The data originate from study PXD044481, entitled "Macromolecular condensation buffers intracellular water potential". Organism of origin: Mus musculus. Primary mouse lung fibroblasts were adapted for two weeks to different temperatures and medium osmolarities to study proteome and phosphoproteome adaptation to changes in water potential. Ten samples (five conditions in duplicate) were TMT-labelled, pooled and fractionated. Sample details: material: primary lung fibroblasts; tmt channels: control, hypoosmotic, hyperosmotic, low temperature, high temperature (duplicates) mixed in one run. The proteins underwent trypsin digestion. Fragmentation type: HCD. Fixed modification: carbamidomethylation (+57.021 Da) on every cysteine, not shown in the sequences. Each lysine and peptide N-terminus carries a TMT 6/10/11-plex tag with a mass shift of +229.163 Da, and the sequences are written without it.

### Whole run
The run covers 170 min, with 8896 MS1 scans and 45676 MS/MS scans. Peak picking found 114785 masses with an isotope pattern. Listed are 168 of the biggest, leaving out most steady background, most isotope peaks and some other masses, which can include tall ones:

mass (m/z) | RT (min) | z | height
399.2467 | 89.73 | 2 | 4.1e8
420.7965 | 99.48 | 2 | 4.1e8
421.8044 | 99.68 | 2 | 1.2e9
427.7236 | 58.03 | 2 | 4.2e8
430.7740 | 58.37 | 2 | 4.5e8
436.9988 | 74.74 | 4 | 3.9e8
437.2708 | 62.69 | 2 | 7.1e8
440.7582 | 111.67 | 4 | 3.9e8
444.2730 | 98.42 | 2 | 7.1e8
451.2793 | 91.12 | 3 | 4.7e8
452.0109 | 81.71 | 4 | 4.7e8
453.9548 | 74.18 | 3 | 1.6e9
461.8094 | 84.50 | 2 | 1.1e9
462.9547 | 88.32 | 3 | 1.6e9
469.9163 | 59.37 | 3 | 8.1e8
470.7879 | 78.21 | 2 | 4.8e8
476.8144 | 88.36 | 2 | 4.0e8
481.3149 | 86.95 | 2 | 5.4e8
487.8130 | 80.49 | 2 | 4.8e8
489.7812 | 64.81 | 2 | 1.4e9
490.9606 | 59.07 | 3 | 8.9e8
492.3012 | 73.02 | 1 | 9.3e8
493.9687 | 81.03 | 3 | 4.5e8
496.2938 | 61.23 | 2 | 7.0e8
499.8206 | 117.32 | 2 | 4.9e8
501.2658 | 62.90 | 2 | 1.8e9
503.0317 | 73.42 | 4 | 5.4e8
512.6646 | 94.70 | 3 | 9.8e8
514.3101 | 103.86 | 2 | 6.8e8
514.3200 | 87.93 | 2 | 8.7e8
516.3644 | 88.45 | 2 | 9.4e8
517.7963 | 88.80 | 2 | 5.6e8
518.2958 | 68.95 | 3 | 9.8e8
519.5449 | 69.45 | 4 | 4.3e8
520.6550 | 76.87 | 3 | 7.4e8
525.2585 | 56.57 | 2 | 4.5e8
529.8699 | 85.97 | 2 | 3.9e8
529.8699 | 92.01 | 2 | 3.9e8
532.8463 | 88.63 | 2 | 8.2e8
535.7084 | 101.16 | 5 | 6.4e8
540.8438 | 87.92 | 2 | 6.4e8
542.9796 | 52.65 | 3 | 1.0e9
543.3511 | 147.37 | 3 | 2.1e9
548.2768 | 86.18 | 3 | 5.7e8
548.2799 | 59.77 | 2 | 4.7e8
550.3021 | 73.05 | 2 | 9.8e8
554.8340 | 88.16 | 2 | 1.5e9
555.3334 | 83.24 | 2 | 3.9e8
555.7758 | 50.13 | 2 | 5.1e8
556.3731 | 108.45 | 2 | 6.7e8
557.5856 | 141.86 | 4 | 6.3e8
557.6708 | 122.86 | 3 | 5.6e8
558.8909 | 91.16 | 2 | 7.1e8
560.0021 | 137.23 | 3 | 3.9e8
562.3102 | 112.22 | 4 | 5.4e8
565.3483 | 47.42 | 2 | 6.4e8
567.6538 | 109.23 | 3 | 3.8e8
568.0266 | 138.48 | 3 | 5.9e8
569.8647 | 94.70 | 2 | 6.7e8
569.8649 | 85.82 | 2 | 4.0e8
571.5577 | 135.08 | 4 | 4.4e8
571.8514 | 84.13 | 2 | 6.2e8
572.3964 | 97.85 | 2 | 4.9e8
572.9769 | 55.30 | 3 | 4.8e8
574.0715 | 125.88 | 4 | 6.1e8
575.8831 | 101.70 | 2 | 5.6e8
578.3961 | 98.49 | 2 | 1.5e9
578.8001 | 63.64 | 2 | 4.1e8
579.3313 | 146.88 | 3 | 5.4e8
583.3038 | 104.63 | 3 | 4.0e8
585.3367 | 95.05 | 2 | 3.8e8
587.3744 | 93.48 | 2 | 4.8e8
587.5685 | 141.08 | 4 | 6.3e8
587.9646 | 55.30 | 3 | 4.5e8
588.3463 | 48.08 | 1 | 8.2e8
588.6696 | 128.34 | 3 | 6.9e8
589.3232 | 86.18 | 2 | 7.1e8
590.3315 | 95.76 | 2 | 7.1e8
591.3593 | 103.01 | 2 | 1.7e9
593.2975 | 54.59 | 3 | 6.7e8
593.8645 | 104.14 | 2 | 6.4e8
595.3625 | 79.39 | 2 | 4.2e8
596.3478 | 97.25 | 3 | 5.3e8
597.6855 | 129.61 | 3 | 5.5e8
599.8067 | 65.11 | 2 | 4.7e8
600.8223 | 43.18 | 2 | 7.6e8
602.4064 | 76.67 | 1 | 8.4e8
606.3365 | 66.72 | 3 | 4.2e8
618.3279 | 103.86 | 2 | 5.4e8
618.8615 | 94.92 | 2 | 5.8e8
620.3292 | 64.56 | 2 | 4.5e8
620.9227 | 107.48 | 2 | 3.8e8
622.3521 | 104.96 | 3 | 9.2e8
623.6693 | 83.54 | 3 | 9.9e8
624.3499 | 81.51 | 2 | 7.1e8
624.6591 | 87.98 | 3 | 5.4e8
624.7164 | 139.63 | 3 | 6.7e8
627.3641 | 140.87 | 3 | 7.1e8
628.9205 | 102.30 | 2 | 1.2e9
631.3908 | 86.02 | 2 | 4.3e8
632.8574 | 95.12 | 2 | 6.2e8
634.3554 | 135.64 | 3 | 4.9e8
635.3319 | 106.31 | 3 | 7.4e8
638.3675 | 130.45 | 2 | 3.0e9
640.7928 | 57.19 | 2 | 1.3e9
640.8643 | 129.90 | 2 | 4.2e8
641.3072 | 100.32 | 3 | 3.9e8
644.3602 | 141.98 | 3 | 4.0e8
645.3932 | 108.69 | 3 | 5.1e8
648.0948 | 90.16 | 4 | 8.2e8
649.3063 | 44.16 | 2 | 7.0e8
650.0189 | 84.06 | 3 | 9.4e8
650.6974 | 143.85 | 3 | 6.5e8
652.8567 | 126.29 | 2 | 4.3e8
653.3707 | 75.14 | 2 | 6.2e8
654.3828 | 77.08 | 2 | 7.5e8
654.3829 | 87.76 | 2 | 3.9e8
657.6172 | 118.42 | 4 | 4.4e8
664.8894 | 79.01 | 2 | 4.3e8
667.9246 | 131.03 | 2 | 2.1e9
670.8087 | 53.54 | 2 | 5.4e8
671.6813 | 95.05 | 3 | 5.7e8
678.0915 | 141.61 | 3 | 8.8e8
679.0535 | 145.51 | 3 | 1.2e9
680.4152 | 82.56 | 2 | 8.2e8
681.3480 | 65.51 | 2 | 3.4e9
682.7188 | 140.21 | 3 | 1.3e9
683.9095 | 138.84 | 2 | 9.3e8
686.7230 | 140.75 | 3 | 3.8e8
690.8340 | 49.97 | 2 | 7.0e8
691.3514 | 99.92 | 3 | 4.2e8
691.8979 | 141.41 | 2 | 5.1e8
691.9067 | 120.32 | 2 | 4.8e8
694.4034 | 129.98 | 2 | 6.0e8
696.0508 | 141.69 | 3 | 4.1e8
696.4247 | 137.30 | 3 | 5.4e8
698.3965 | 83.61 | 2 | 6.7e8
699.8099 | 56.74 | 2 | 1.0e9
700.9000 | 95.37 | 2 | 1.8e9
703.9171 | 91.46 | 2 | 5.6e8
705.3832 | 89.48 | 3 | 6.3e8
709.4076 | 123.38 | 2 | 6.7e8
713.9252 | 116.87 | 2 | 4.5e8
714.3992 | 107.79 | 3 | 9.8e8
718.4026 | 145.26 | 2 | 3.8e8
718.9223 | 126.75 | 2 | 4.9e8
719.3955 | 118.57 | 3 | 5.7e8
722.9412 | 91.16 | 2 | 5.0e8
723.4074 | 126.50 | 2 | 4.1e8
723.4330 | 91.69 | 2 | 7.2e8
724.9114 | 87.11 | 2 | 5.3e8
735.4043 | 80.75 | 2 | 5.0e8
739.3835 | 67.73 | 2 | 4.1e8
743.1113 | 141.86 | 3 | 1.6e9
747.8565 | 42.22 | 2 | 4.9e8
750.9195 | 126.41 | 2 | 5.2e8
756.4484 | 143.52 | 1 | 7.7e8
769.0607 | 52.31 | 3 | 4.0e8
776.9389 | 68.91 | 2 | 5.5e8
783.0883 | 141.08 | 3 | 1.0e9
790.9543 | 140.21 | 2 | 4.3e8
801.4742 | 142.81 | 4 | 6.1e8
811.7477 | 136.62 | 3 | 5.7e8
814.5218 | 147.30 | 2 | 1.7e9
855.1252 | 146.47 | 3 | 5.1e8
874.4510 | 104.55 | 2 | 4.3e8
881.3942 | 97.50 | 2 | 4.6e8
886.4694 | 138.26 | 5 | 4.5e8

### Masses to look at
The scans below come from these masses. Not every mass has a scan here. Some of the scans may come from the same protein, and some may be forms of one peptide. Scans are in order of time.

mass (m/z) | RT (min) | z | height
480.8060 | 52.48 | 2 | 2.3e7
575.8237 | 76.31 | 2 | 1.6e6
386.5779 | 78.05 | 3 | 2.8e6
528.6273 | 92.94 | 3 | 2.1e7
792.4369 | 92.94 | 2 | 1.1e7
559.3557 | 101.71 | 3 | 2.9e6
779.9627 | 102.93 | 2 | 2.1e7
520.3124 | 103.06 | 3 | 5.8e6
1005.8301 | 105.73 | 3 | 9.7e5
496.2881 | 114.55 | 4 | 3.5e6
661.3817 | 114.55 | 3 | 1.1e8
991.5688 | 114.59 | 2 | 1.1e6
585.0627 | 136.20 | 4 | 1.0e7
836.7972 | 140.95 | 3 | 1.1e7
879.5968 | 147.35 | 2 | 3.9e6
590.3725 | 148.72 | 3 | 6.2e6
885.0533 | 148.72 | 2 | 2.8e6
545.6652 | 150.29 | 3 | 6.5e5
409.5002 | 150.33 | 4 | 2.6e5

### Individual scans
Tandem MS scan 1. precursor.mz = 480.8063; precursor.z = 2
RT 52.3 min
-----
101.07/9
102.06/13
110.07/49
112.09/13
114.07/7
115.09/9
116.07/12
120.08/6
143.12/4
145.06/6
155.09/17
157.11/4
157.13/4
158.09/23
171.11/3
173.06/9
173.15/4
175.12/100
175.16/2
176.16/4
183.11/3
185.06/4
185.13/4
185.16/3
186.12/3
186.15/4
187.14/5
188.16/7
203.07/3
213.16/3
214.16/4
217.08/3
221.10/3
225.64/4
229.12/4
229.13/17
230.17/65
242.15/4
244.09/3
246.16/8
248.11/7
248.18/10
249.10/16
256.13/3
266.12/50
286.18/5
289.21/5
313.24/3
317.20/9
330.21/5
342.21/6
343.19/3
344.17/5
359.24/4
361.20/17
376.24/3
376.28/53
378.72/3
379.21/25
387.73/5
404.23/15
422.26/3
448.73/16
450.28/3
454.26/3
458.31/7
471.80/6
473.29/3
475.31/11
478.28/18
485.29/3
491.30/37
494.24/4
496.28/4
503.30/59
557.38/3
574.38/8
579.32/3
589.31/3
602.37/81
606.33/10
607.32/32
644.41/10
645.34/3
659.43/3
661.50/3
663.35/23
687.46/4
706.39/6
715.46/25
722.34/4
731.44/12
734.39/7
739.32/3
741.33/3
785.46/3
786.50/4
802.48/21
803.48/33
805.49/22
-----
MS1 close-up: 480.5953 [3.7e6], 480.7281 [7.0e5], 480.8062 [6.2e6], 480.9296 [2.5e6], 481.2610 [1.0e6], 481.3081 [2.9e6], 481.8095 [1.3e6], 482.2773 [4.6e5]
Labelled peaks: 112.09 imm R-NH3; 157.11 y1-H2O+; 158.09 y1-NH3+; 175.12 y1+; 229.13 y2-NH3+; 230.17 whole tag; 246.16 y2+; 286.18 internal SVV; 289.21 a1+; 317.20 b1+; 342.21 y3-NH3+; 359.24 y3+; 376.24 a2+; 404.23 b2+; 458.31 y4+; 471.80 precursor-H2O++; 475.31 a3+; 485.29 b3-H2O+; 503.30 b3+; 557.38 y5+; 574.38 a4+; 602.37 b4+; 644.41 y6+; 687.46 a5+; 715.46 b5+
Proposed peptide: SSVVIAR 99%
From: Kinectin (Ktn1, Q61595)

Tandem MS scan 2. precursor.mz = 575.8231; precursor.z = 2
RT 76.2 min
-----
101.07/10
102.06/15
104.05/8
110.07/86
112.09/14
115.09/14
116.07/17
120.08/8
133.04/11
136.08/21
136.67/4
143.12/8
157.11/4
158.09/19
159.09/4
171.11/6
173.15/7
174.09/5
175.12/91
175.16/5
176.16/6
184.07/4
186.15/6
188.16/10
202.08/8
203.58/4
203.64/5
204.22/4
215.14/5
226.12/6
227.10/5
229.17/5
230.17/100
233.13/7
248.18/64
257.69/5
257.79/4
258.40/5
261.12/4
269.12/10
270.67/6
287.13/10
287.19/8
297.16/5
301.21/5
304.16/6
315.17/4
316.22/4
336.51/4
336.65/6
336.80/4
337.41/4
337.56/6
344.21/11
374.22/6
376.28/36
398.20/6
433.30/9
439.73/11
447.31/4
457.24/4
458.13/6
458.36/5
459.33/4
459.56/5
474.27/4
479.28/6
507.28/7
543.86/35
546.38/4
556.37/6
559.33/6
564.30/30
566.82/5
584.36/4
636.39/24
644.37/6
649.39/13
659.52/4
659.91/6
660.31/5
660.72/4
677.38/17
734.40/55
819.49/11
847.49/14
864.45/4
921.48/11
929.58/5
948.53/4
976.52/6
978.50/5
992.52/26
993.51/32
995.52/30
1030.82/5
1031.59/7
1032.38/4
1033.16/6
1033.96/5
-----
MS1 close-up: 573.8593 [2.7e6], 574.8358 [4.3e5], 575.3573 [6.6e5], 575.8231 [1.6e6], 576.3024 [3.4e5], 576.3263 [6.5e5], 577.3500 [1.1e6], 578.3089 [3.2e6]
Labelled peaks: -
Proposed peptide: unassigned

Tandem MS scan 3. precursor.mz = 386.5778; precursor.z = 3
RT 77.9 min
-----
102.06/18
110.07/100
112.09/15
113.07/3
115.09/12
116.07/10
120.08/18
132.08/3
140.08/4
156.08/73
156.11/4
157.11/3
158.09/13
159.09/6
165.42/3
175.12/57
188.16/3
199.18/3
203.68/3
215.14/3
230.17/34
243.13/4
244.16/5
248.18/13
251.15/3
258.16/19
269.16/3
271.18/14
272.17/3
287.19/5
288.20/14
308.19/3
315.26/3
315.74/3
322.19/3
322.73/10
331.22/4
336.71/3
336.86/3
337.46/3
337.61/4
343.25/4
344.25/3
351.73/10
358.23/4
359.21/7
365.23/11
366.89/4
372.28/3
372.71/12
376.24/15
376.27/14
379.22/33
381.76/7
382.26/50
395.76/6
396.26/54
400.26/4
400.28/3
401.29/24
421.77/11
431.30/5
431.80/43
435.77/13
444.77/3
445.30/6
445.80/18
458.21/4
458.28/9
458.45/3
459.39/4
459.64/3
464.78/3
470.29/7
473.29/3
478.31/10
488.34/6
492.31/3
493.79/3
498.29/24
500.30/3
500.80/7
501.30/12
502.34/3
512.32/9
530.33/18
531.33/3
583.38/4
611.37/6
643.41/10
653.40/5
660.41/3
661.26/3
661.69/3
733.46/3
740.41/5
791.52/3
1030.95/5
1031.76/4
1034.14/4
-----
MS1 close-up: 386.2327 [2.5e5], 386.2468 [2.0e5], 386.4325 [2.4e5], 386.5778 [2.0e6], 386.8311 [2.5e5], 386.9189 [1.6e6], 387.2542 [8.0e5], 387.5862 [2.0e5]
Labelled peaks: 102.06 imm E; 112.09 imm R-NH3; 157.11 y1-H2O+; 158.09 y1-NH3+; 175.12 y1+; 230.17 whole tag; 258.16 b2++; 271.18 y2-NH3+; 288.20 y2+; 331.22 a1+; 359.21 b1+; 379.22 b4++; 400.26 y6++; 401.29 y3+; 435.77 b5++; 492.31 b6++; 498.29 b2-NH3+; 512.32 y4-H2O+; 530.33 y4+; 611.37 b3-NH3+; 643.41 y5+; 740.41 b4-NH3+
Proposed peptide: ERLELLR 80%; alternatively ERLELIR 20%
From: Rho guanine nucleotide exchange factor 18 (Arhgef18, Q6P9R4) (or a close relative)

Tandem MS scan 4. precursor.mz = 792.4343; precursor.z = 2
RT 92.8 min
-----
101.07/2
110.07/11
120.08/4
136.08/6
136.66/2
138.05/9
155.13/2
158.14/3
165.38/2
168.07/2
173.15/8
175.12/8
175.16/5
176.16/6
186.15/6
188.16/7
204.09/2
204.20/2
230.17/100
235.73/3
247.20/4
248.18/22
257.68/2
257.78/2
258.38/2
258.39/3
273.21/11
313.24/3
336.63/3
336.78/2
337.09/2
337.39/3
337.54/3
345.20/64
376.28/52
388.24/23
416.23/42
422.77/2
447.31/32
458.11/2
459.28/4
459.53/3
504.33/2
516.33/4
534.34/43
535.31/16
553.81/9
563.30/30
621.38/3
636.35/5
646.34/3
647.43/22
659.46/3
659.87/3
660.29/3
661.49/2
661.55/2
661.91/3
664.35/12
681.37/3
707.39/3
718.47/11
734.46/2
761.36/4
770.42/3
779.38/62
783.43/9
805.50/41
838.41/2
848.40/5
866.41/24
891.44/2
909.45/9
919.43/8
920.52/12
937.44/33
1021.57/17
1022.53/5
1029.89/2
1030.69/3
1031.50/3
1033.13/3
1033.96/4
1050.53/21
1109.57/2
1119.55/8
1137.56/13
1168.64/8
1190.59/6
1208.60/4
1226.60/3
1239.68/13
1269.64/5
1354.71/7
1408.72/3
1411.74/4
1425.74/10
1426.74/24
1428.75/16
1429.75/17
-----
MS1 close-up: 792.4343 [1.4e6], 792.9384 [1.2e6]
Labelled peaks: 120.08 imm F; 230.17 whole tag; 345.20 b1+; 376.28 y1+; 388.24 a2+; 416.23 b2+; 447.31 y2+; 516.33 y3-H2O+; 534.34 y3+; 535.31 a3+; 563.30 b3+; 636.35 a4+; 646.34 b4-H2O+; 647.43 y4+; 664.35 b4+; 718.47 y5+; 761.36 b5-H2O+; 779.38 b5+; 783.43 precursor-H2O++; 805.50 y6+; 838.41 a6+; 848.40 b6-H2O+; 866.41 b6+; 909.45 a7+; 919.43 b7-H2O+; 920.52 y7+; 937.44 b7+; 1021.57 y8+; 1022.53 a8+; 1050.53 b8+; 1109.57 a9+; 1119.55 b9-H2O+; 1137.56 b9+; 1168.64 y9+; 1190.59 b10-H2O+; 1208.60 b10+; 1239.68 y10+
Proposed peptide: DAFTDSALSAK 99%
From: Ataxin-2 (Atxn2, O70305)

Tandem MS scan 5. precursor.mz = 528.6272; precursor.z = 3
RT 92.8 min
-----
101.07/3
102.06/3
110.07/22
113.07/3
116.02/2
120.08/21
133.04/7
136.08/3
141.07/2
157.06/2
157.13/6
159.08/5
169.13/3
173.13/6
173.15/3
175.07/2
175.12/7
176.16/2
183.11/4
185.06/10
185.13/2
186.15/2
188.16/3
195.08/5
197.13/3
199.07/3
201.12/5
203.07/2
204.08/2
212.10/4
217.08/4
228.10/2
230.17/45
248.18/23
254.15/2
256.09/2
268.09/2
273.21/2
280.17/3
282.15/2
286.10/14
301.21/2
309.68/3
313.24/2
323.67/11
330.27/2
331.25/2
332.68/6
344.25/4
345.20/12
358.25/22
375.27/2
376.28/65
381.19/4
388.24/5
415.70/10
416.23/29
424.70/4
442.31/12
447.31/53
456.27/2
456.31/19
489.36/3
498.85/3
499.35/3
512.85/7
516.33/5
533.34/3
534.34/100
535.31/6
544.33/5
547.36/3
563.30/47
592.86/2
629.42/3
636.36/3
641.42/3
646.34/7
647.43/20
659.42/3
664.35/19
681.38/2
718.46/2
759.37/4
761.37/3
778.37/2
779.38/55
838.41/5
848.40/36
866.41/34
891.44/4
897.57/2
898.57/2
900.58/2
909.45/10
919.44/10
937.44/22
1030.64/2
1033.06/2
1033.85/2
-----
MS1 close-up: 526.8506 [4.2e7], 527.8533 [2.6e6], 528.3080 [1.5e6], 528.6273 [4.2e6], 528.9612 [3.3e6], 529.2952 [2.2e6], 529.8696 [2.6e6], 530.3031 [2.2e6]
The same neutral mass as scan 4, at another charge and at about the same time. The peaks in common include that scan's b5+, b6+, b7+, y1+, y2+, y3+, y4+ and y5+.
Labelled peaks: 120.08 imm F; 141.07 internal SA-H2O; 157.13 internal AL-CO; 159.08 internal SA; 173.13 internal LS-CO; 175.07 internal DS-CO; 183.11 internal LS-H2O; 185.06 internal DS-H2O; 185.13 internal AL; 199.07 internal TD-H2O; 201.12 internal LS; 203.07 internal DS; 217.08 internal TD; 230.17 whole tag; 345.20 b1+; 376.28 y1+; 388.24 a2+; 416.23 b2+; 447.31 y2+; 516.33 y3-H2O+; 534.34 y3+; 535.31 a3+; 563.30 b3+; 629.42 y4-H2O+; 636.36 a4+; 646.34 b4-H2O+; 647.43 y4+; 664.35 b4+; 718.46 y5+; 761.37 b5-H2O+; 779.38 b5+; 838.41 a6+; 848.40 b6-H2O+; 866.41 b6+; 909.45 a7+; 919.44 b7-H2O+; 937.44 b7+
Proposed peptide: DAFTDSALSAK 99%
From: Ataxin-2 (Atxn2, O70305)

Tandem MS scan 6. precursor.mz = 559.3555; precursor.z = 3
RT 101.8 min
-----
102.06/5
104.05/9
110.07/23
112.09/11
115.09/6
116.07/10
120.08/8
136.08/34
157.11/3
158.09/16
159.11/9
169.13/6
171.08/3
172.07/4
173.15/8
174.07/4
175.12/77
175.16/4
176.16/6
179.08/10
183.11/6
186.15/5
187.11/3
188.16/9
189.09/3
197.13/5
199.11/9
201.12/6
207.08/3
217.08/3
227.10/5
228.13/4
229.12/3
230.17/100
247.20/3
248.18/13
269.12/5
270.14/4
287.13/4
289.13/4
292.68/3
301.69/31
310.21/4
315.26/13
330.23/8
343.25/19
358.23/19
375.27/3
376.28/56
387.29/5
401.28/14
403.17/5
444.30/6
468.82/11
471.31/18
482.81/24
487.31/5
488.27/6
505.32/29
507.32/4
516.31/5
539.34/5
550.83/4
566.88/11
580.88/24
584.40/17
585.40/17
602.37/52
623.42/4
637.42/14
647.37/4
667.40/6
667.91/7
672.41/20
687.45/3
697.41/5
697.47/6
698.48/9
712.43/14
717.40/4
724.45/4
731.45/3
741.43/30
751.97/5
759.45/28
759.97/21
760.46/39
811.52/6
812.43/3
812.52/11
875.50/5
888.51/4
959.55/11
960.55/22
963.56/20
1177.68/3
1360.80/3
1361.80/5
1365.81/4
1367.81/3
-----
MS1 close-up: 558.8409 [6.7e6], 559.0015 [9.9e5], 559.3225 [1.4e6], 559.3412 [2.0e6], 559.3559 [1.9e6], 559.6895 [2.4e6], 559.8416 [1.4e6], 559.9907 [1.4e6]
Labelled peaks: 102.06 imm E; 112.09 imm R-NH3; 136.08 imm Y; 157.11 y1-H2O+; 158.09 y1-NH3+; 175.12 y1+; 230.17 whole tag; 287.13 y2-NH3+; 310.21 internal PVL; 315.26 a1+; 343.25 b1+; 401.28 b3++; 444.30 b2+; 482.81 b4++; 516.31 y4+; 580.88 b6++; 637.42 b7++; 667.40 y9++; 667.91 y9++ iso1; 712.43 y6+; 875.50 y7+
Proposed peptide: ITKYPVLVER 99%
From: Rho guanine nucleotide exchange factor 18 (Arhgef18, Q6P9R4) (or a close relative)

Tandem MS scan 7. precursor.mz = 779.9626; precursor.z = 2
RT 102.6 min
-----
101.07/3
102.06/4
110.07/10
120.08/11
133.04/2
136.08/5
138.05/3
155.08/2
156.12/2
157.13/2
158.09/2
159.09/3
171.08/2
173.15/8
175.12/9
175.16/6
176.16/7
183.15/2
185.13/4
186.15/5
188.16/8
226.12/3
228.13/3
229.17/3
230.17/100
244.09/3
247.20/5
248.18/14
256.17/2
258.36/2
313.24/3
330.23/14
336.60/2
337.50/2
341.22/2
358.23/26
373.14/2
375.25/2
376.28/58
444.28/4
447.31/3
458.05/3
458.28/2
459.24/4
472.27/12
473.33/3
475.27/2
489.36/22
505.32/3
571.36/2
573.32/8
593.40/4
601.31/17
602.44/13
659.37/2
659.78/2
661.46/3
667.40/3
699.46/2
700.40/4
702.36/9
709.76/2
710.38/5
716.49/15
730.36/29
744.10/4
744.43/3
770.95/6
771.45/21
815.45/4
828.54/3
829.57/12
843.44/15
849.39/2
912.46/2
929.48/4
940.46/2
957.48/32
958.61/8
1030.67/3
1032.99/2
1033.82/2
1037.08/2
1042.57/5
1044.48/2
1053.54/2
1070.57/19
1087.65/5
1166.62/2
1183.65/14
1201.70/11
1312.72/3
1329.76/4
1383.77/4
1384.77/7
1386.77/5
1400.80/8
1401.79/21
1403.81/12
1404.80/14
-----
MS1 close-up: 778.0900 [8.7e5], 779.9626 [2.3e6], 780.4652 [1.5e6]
Labelled peaks: 101.07 imm Q; 102.06 imm E; 228.13 internal LN; 230.17 whole tag; 244.09 internal NE; 330.23 a1+; 341.22 internal LNL; 358.23 b1+; 373.14 internal NEE; 376.28 y1+; 444.28 a2+; 472.27 b2+; 489.36 y2+; 573.32 a3+; 601.31 b3+; 602.44 y3+; 699.46 y4-NH3+; 702.36 a4+; 716.49 y4+; 730.36 b4+; 770.95 precursor-H2O++; 771.45 precursor-NH3++; 815.45 a5+; 829.57 y5+; 843.44 b5+; 929.48 a6+; 940.46 b6-NH3+; 957.48 b6+; 958.61 y6+; 1042.57 a7+; 1053.54 b7-NH3+; 1070.57 b7+; 1087.65 y7+; 1166.62 b8-NH3+; 1183.65 b8+; 1201.70 y8+
Proposed peptide: QNEELNLLK 99%
From: Kinectin (Ktn1, Q61595)

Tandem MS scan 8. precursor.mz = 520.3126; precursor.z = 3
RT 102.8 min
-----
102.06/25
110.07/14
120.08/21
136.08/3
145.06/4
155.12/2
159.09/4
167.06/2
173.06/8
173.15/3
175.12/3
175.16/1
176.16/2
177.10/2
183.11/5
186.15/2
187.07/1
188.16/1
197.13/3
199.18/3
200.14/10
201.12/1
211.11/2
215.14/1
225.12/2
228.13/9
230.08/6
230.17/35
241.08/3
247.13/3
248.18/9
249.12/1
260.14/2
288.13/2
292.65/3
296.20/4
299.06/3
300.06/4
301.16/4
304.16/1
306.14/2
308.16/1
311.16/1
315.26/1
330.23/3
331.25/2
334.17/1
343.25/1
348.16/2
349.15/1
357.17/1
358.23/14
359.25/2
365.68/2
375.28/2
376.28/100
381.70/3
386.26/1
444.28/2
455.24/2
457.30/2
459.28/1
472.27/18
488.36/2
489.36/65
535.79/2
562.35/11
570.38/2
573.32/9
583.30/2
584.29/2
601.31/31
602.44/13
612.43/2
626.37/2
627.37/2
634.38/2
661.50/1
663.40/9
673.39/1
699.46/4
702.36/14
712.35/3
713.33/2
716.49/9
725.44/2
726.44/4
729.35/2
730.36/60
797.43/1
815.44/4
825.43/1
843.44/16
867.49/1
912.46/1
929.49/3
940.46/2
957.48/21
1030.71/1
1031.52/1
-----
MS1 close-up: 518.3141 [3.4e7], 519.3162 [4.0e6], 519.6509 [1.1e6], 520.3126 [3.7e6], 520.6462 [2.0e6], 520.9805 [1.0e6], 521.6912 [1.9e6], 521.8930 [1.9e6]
The same neutral mass as scan 7, in a different charge state and at about the same time. The peaks in common include that scan's b3+, b4+, b5+, b6+, y1+, y2+, y3+ and y4+.
Labelled peaks: 102.06 imm E; 200.14 internal LN-CO; 228.13 internal LN; 230.17 whole tag; 330.23 a1+; 358.23 b1+; 359.25 y1-NH3+; 376.28 y1+; 444.28 a2+; 455.24 b2-NH3+; 472.27 b2+; 489.36 y2+; 573.32 a3+; 583.30 b3-H2O+; 584.29 b3-NH3+; 601.31 b3+; 602.44 y3+; 699.46 y4-NH3+; 702.36 a4+; 712.35 b4-H2O+; 713.33 b4-NH3+; 716.49 y4+; 730.36 b4+; 815.44 a5+; 825.43 b5-H2O+; 843.44 b5+; 929.49 a6+; 940.46 b6-NH3+; 957.48 b6+
Proposed peptide: QNEELNLLK 99%
From: Kinectin (Ktn1, Q61595)

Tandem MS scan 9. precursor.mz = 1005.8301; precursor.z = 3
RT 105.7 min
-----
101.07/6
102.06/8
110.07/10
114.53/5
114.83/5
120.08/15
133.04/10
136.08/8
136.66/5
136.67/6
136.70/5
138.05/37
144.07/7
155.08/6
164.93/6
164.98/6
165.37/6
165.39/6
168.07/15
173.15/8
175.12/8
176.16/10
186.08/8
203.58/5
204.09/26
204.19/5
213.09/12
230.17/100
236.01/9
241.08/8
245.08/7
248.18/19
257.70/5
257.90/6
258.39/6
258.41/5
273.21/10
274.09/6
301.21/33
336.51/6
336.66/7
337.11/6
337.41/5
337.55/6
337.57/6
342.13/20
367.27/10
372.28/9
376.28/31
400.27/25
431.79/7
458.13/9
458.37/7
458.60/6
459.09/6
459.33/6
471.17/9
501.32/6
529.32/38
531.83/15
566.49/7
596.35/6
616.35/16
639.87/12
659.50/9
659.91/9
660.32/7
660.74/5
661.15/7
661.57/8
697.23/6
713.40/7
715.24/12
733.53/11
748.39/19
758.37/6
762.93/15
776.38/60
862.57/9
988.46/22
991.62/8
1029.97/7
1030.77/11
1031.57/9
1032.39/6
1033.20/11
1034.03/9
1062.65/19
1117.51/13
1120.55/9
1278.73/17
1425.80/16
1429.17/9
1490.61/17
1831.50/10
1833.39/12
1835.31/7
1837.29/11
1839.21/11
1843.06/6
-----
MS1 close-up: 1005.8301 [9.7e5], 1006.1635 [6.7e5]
Labelled peaks: 102.06 imm E; 120.08 imm F; 133.04 imm C(cam); 230.17 whole tag; 273.21 a1+; 301.21 b1+; 342.13 internal PDE; 367.27 y2++; 372.28 a2+; 376.28 y1+; 400.27 b2+; 431.79 y3++; 471.17 internal PDEE; 501.32 a3+; 529.32 b3+; 531.83 y5++; 596.35 y6++; 616.35 b4+; 639.87 y7++; 713.40 y8++; 715.24 internal PDEEED; 733.53 y2+; 748.39 a5+; 758.37 b5-H2O+; 762.93 y9++; 776.38 b5+; 862.57 y3+; 988.46 b7+; 991.62 y4+; 1062.65 y5+; 1117.51 b8+; 1278.73 y7+; 1425.80 y8+; 1490.61 b11+
Proposed peptide: AVESCPDEEEDVFSEAEEKK at M+1 99%
From: Rho guanine nucleotide exchange factor 18 (Arhgef18, Q6P9R4)

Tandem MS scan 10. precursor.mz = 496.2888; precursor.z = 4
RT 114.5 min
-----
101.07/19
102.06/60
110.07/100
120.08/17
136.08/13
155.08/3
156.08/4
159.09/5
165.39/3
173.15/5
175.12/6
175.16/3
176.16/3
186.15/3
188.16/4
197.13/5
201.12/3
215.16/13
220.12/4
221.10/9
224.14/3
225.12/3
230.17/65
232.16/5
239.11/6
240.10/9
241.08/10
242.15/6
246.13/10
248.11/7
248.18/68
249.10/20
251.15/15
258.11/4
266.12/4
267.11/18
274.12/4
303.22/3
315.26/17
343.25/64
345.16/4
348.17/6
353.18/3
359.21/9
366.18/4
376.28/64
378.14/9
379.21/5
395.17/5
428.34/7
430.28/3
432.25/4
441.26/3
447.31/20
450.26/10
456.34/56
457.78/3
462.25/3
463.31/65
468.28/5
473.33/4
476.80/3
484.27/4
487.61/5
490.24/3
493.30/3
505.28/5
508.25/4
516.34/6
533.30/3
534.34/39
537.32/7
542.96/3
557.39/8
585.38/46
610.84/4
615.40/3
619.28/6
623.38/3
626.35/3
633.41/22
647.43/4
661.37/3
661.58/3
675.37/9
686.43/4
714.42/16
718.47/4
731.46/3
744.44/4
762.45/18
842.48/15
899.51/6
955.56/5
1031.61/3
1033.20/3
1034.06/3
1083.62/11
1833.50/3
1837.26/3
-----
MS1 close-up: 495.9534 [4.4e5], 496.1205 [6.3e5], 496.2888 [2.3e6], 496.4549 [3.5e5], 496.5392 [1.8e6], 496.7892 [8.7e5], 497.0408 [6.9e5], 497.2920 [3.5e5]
Labelled peaks: 101.07 imm Q; 102.06 imm E; 110.07 imm H; 230.17 whole tag; 232.16 y2++; 239.11 internal HE-CO; 240.10 internal EQ-H2O; 242.15 internal QL; 249.10 internal HE-H2O; 258.11 internal EQ; 266.12 internal QH; 267.11 internal HE; 315.26 a1+; 343.25 b1+; 348.17 internal HEV-H2O; 366.18 internal HEV; 376.28 y1+; 379.21 internal LQH; 395.17 internal QHE; 428.34 a2+; 441.26 y6-H2O++; 450.26 y6++; 456.34 b2+; 463.31 y2+; 505.28 y7-H2O++; 508.25 internal LQHE; 516.34 y3-H2O+; 534.34 y3+; 557.39 a3+; 585.38 b3+; 610.84 b8++; 615.40 y4-H2O+; 626.35 y9-NH3++; 633.41 y4+; 675.37 b9++; 686.43 a4+; 714.42 b4+; 744.44 y5-H2O+; 762.45 y5+; 842.48 b5+; 899.51 y6+; 955.56 b6+; 1083.62 b7+
Proposed peptide: LLEEQLQHEVASK 99%
From: Kinectin (Ktn1, Q61595)

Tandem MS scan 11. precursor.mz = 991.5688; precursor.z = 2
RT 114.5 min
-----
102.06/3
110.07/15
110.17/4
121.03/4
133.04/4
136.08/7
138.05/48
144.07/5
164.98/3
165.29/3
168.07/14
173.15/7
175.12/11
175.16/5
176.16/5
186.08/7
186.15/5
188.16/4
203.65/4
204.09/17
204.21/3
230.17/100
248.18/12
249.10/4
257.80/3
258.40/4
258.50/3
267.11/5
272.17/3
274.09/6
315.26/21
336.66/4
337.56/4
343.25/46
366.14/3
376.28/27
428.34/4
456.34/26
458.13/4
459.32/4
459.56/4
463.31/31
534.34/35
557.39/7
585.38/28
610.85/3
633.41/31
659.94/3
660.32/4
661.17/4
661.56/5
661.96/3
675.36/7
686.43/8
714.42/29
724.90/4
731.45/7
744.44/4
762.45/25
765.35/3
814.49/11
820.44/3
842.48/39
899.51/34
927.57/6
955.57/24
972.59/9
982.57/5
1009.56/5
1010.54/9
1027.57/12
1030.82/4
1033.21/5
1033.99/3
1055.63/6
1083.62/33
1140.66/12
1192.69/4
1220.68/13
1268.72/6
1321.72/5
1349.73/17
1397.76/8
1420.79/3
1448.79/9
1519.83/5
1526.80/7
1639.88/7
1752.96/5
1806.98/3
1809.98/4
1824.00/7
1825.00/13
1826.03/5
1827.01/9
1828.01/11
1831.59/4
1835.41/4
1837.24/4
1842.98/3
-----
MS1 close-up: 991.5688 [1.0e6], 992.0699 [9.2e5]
Same neutral mass as scan 10, at another charge and at about the same time. The peaks in common include that scan's b8++, b9++, y1+, y2+, y3+, y4+, y5+ and y6+.
Labelled peaks: 102.06 imm E; 110.07 imm H; 230.17 whole tag; 249.10 internal HE-H2O; 267.11 internal HE; 315.26 a1+; 343.25 b1+; 376.28 y1+; 428.34 a2+; 456.34 b2+; 463.31 y2+; 534.34 y3+; 557.39 a3+; 585.38 b3+; 610.85 b8++; 633.41 y4+; 675.36 b9++; 686.43 a4+; 714.42 b4+; 724.90 b10++; 744.44 y5-H2O+; 762.45 y5+; 814.49 a5+; 820.44 y12++; 842.48 b5+; 899.51 y6+; 927.57 a6+; 955.57 b6+; 982.57 precursor-H2O++; 1009.56 y7-H2O+; 1010.54 y7-NH3+; 1027.57 y7+; 1055.63 a7+; 1083.62 b7+; 1140.66 y8+; 1192.69 a8+; 1220.68 b8+; 1268.72 y9+; 1321.72 a9+; 1349.73 b9+; 1397.76 y10+; 1420.79 a10+; 1448.79 b10+; 1519.83 b11+; 1526.80 y11+; 1639.88 y12+
Proposed peptide: LLEEQLQHEVASK 99%
From: Kinectin (Ktn1, Q61595)

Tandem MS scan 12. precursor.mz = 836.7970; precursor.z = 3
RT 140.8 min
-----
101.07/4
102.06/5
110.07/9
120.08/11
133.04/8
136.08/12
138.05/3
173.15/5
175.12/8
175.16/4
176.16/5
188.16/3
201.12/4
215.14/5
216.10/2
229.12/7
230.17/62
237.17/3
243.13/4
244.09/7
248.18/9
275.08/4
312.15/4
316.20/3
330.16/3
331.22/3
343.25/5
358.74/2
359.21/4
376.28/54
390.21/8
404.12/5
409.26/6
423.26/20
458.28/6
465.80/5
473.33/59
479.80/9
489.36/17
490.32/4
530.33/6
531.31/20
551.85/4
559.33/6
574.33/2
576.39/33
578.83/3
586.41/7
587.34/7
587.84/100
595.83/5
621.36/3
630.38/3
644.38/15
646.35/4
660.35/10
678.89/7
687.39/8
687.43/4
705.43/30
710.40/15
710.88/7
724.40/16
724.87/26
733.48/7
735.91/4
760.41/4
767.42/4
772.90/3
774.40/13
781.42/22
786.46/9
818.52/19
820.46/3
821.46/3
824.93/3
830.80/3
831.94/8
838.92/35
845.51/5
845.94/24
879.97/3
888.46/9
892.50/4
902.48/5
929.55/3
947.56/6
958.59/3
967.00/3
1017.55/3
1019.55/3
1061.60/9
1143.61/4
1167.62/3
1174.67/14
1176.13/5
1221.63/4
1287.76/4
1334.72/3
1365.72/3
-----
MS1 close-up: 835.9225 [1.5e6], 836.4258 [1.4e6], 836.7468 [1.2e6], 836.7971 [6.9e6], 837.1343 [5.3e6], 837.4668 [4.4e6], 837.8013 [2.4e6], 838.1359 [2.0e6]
Labelled peaks: 102.06 imm E; 133.04 imm C(cam); 201.12 internal SL; 215.14 internal IT; 216.10 internal NE-CO; 229.12 internal DL; 230.17 whole tag; 243.13 internal EI; 244.09 internal NE; 275.08 internal CN; 312.15 internal ITD-H2O; 330.16 internal ITD; 331.22 a1+; 358.74 b2++; 359.21 b1+; 376.28 y1+; 404.12 internal CNE; 423.26 b3++; 479.80 b4++; 489.36 y2+; 530.33 b5++; 531.31 y7++; 576.39 y3+; 578.83 b6-H2O++; 587.84 b6++; 644.38 b7++; 687.43 y4-H2O+; 705.43 y4+; 724.40 b8++; 772.90 b9-NH3++; 781.42 b9++; 818.52 y5+; 830.80 precursor-H2O+++; 845.51 b3+; 845.94 b10++; 902.48 b11++; 929.55 y6-H2O+; 947.56 y6+; 958.59 b4+; 967.00 b12++; 1061.60 y7+; 1174.67 b6+; 1221.63 y8+; 1287.76 b7+; 1334.72 y9+
Proposed peptide: EKEITDLCNELESLK 99%
From: Kinectin (Ktn1, Q61595)

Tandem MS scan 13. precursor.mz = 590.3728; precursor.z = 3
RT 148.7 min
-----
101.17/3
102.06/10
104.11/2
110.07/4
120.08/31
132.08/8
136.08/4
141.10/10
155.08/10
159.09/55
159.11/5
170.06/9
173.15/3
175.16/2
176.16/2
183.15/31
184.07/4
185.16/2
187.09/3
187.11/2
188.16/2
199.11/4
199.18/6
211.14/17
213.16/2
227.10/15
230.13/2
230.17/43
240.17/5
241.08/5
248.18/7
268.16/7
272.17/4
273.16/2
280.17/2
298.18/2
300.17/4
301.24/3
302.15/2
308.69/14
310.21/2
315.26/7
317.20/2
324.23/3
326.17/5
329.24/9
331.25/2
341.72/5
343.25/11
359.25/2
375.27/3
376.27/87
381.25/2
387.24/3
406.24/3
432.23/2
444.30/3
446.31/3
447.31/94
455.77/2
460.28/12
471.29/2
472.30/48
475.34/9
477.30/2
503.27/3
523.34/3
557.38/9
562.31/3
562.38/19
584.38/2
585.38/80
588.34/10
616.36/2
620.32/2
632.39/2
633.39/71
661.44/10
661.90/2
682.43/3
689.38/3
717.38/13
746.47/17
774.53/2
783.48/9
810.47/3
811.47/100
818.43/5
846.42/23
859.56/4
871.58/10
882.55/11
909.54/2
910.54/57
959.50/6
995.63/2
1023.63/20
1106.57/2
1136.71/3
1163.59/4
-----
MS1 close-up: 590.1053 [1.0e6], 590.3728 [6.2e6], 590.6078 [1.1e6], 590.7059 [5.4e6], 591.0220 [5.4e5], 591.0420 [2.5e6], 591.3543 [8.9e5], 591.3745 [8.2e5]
Labelled peaks: 102.06 imm E; 159.09 imm W; 183.15 internal IP-CO; 185.16 internal VL-CO; 199.11 internal PE-CO; 211.14 internal IP; 213.16 internal VL; 227.10 internal PE; 230.17 whole tag; 272.17 internal LW-CO; 300.17 internal LW; 308.69 y3-NH3++; 315.26 a1+; 317.20 y3++; 326.17 internal PEV; 343.25 b1+; 359.25 y1-NH3+; 376.27 y1+; 444.30 a2+; 447.31 y2+; 472.30 b2+; 557.38 a3+; 585.38 b3+; 616.36 y3-NH3+; 633.39 y3+; 682.43 b4+; 746.47 y4+; 783.48 a5+; 811.47 b5+; 859.56 y5+; 882.55 a6+; 910.54 b6+; 995.63 a7+; 1023.63 b7+; 1136.71 b8+
Proposed peptide: IEIPEVLLWAK 99%
From: CRK SH3-binding GNRP (Rapgef1, Q3UHC1)
Further peaks fit a co-eluting peptide: VMQEEIFGPILPIVSVK/4 at m/z 590.10, with 460.28 b2+; 475.34 y2+; 562.38 y3+; 588.34 b3+; 661.44 y4+; 717.38 b4+; 774.53 y5+; 846.42 b5+; 871.58 y6+; 959.50 b6+; 1106.57 b7+; 1163.59 b8+

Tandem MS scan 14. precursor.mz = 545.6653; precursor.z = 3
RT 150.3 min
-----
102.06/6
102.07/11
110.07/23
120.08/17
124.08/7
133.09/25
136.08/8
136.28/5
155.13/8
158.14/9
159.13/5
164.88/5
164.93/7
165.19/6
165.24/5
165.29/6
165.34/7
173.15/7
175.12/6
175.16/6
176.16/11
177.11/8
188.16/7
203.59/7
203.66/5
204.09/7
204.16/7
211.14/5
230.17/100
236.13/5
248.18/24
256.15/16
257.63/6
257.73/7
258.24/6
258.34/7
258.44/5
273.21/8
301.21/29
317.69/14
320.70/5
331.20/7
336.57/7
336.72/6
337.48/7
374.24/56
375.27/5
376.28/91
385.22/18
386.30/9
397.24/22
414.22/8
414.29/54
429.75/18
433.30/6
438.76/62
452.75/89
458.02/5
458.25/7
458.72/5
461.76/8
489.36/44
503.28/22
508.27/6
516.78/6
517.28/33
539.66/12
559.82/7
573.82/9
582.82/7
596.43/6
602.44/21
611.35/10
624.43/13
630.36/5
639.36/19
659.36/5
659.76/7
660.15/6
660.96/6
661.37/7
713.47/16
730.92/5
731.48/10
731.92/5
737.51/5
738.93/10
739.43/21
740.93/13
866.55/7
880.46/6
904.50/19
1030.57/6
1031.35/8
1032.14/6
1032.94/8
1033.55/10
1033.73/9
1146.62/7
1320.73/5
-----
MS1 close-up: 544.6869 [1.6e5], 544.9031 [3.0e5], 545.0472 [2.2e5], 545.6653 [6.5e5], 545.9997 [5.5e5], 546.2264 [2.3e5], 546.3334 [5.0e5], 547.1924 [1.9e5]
Labelled peaks: 102.06 imm E; 120.08 imm F; 230.17 whole tag; 376.28 y1+; 489.36 y2+; 539.66 precursor-H2O+++; 602.44 y3+; 713.47 y4-H2O+; 731.48 y4+; 904.50 b6+; 1033.55 b7+; 1146.62 b8+
Proposed peptide: TFISPEELIK 90%
From: CRK SH3-binding GNRP (Rapgef1, Q3UHC1)

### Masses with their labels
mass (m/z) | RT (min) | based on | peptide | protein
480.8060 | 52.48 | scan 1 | SSVVIAR | Ktn1
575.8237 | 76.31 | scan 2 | unlabelled | -
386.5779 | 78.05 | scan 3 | ERLELLR (I or L uncertain) | Arhgef18 (or a close relative)
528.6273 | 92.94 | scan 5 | DAFTDSALSAK | Atxn2
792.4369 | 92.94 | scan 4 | DAFTDSALSAK | Atxn2
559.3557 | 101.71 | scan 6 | ITKYPVLVER | Arhgef18 (or a close relative)
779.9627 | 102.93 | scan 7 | QNEELNLLK | Ktn1
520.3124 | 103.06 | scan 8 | QNEELNLLK | Ktn1
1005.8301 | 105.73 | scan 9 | AVESCPDEEEDVFSEAEEKK at M+1 | Arhgef18
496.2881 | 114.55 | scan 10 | LLEEQLQHEVASK | Ktn1
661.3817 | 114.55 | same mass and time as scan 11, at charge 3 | LLEEQLQHEVASK | Ktn1
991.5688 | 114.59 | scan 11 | LLEEQLQHEVASK | Ktn1
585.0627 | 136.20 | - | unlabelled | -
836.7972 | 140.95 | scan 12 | EKEITDLCNELESLK | Ktn1
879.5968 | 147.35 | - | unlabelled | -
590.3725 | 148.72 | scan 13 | IEIPEVLLWAK | Rapgef1
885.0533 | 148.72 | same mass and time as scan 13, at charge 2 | IEIPEVLLWAK | Rapgef1
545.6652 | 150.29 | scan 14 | TFISPEELIK | Rapgef1
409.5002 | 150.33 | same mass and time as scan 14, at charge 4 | TFISPEELIK | Rapgef1

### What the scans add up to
- Scans 1, 7, 8, 10, 11 and 12: 4 peptides of Kinectin (Ktn1, Q61595). These scans cover residues 372-378, 687-699, 981-995 and 1227-1235 of its 1327 residues.
- Scans 3, 6 and 9: 3 peptides of Rho guanine nucleotide exchange factor 18 (Arhgef18, Q6P9R4). These scans cover residues 641-650, 823-842 and 1173-1179 of its 1405 residues. 2 of the peptides could also come from a close relative.
- Scans 13 and 14: 2 peptides of CRK SH3-binding GNRP (Rapgef1, Q3UHC1). These scans cover residues 872-881 and 1006-1016 of its 1224 residues.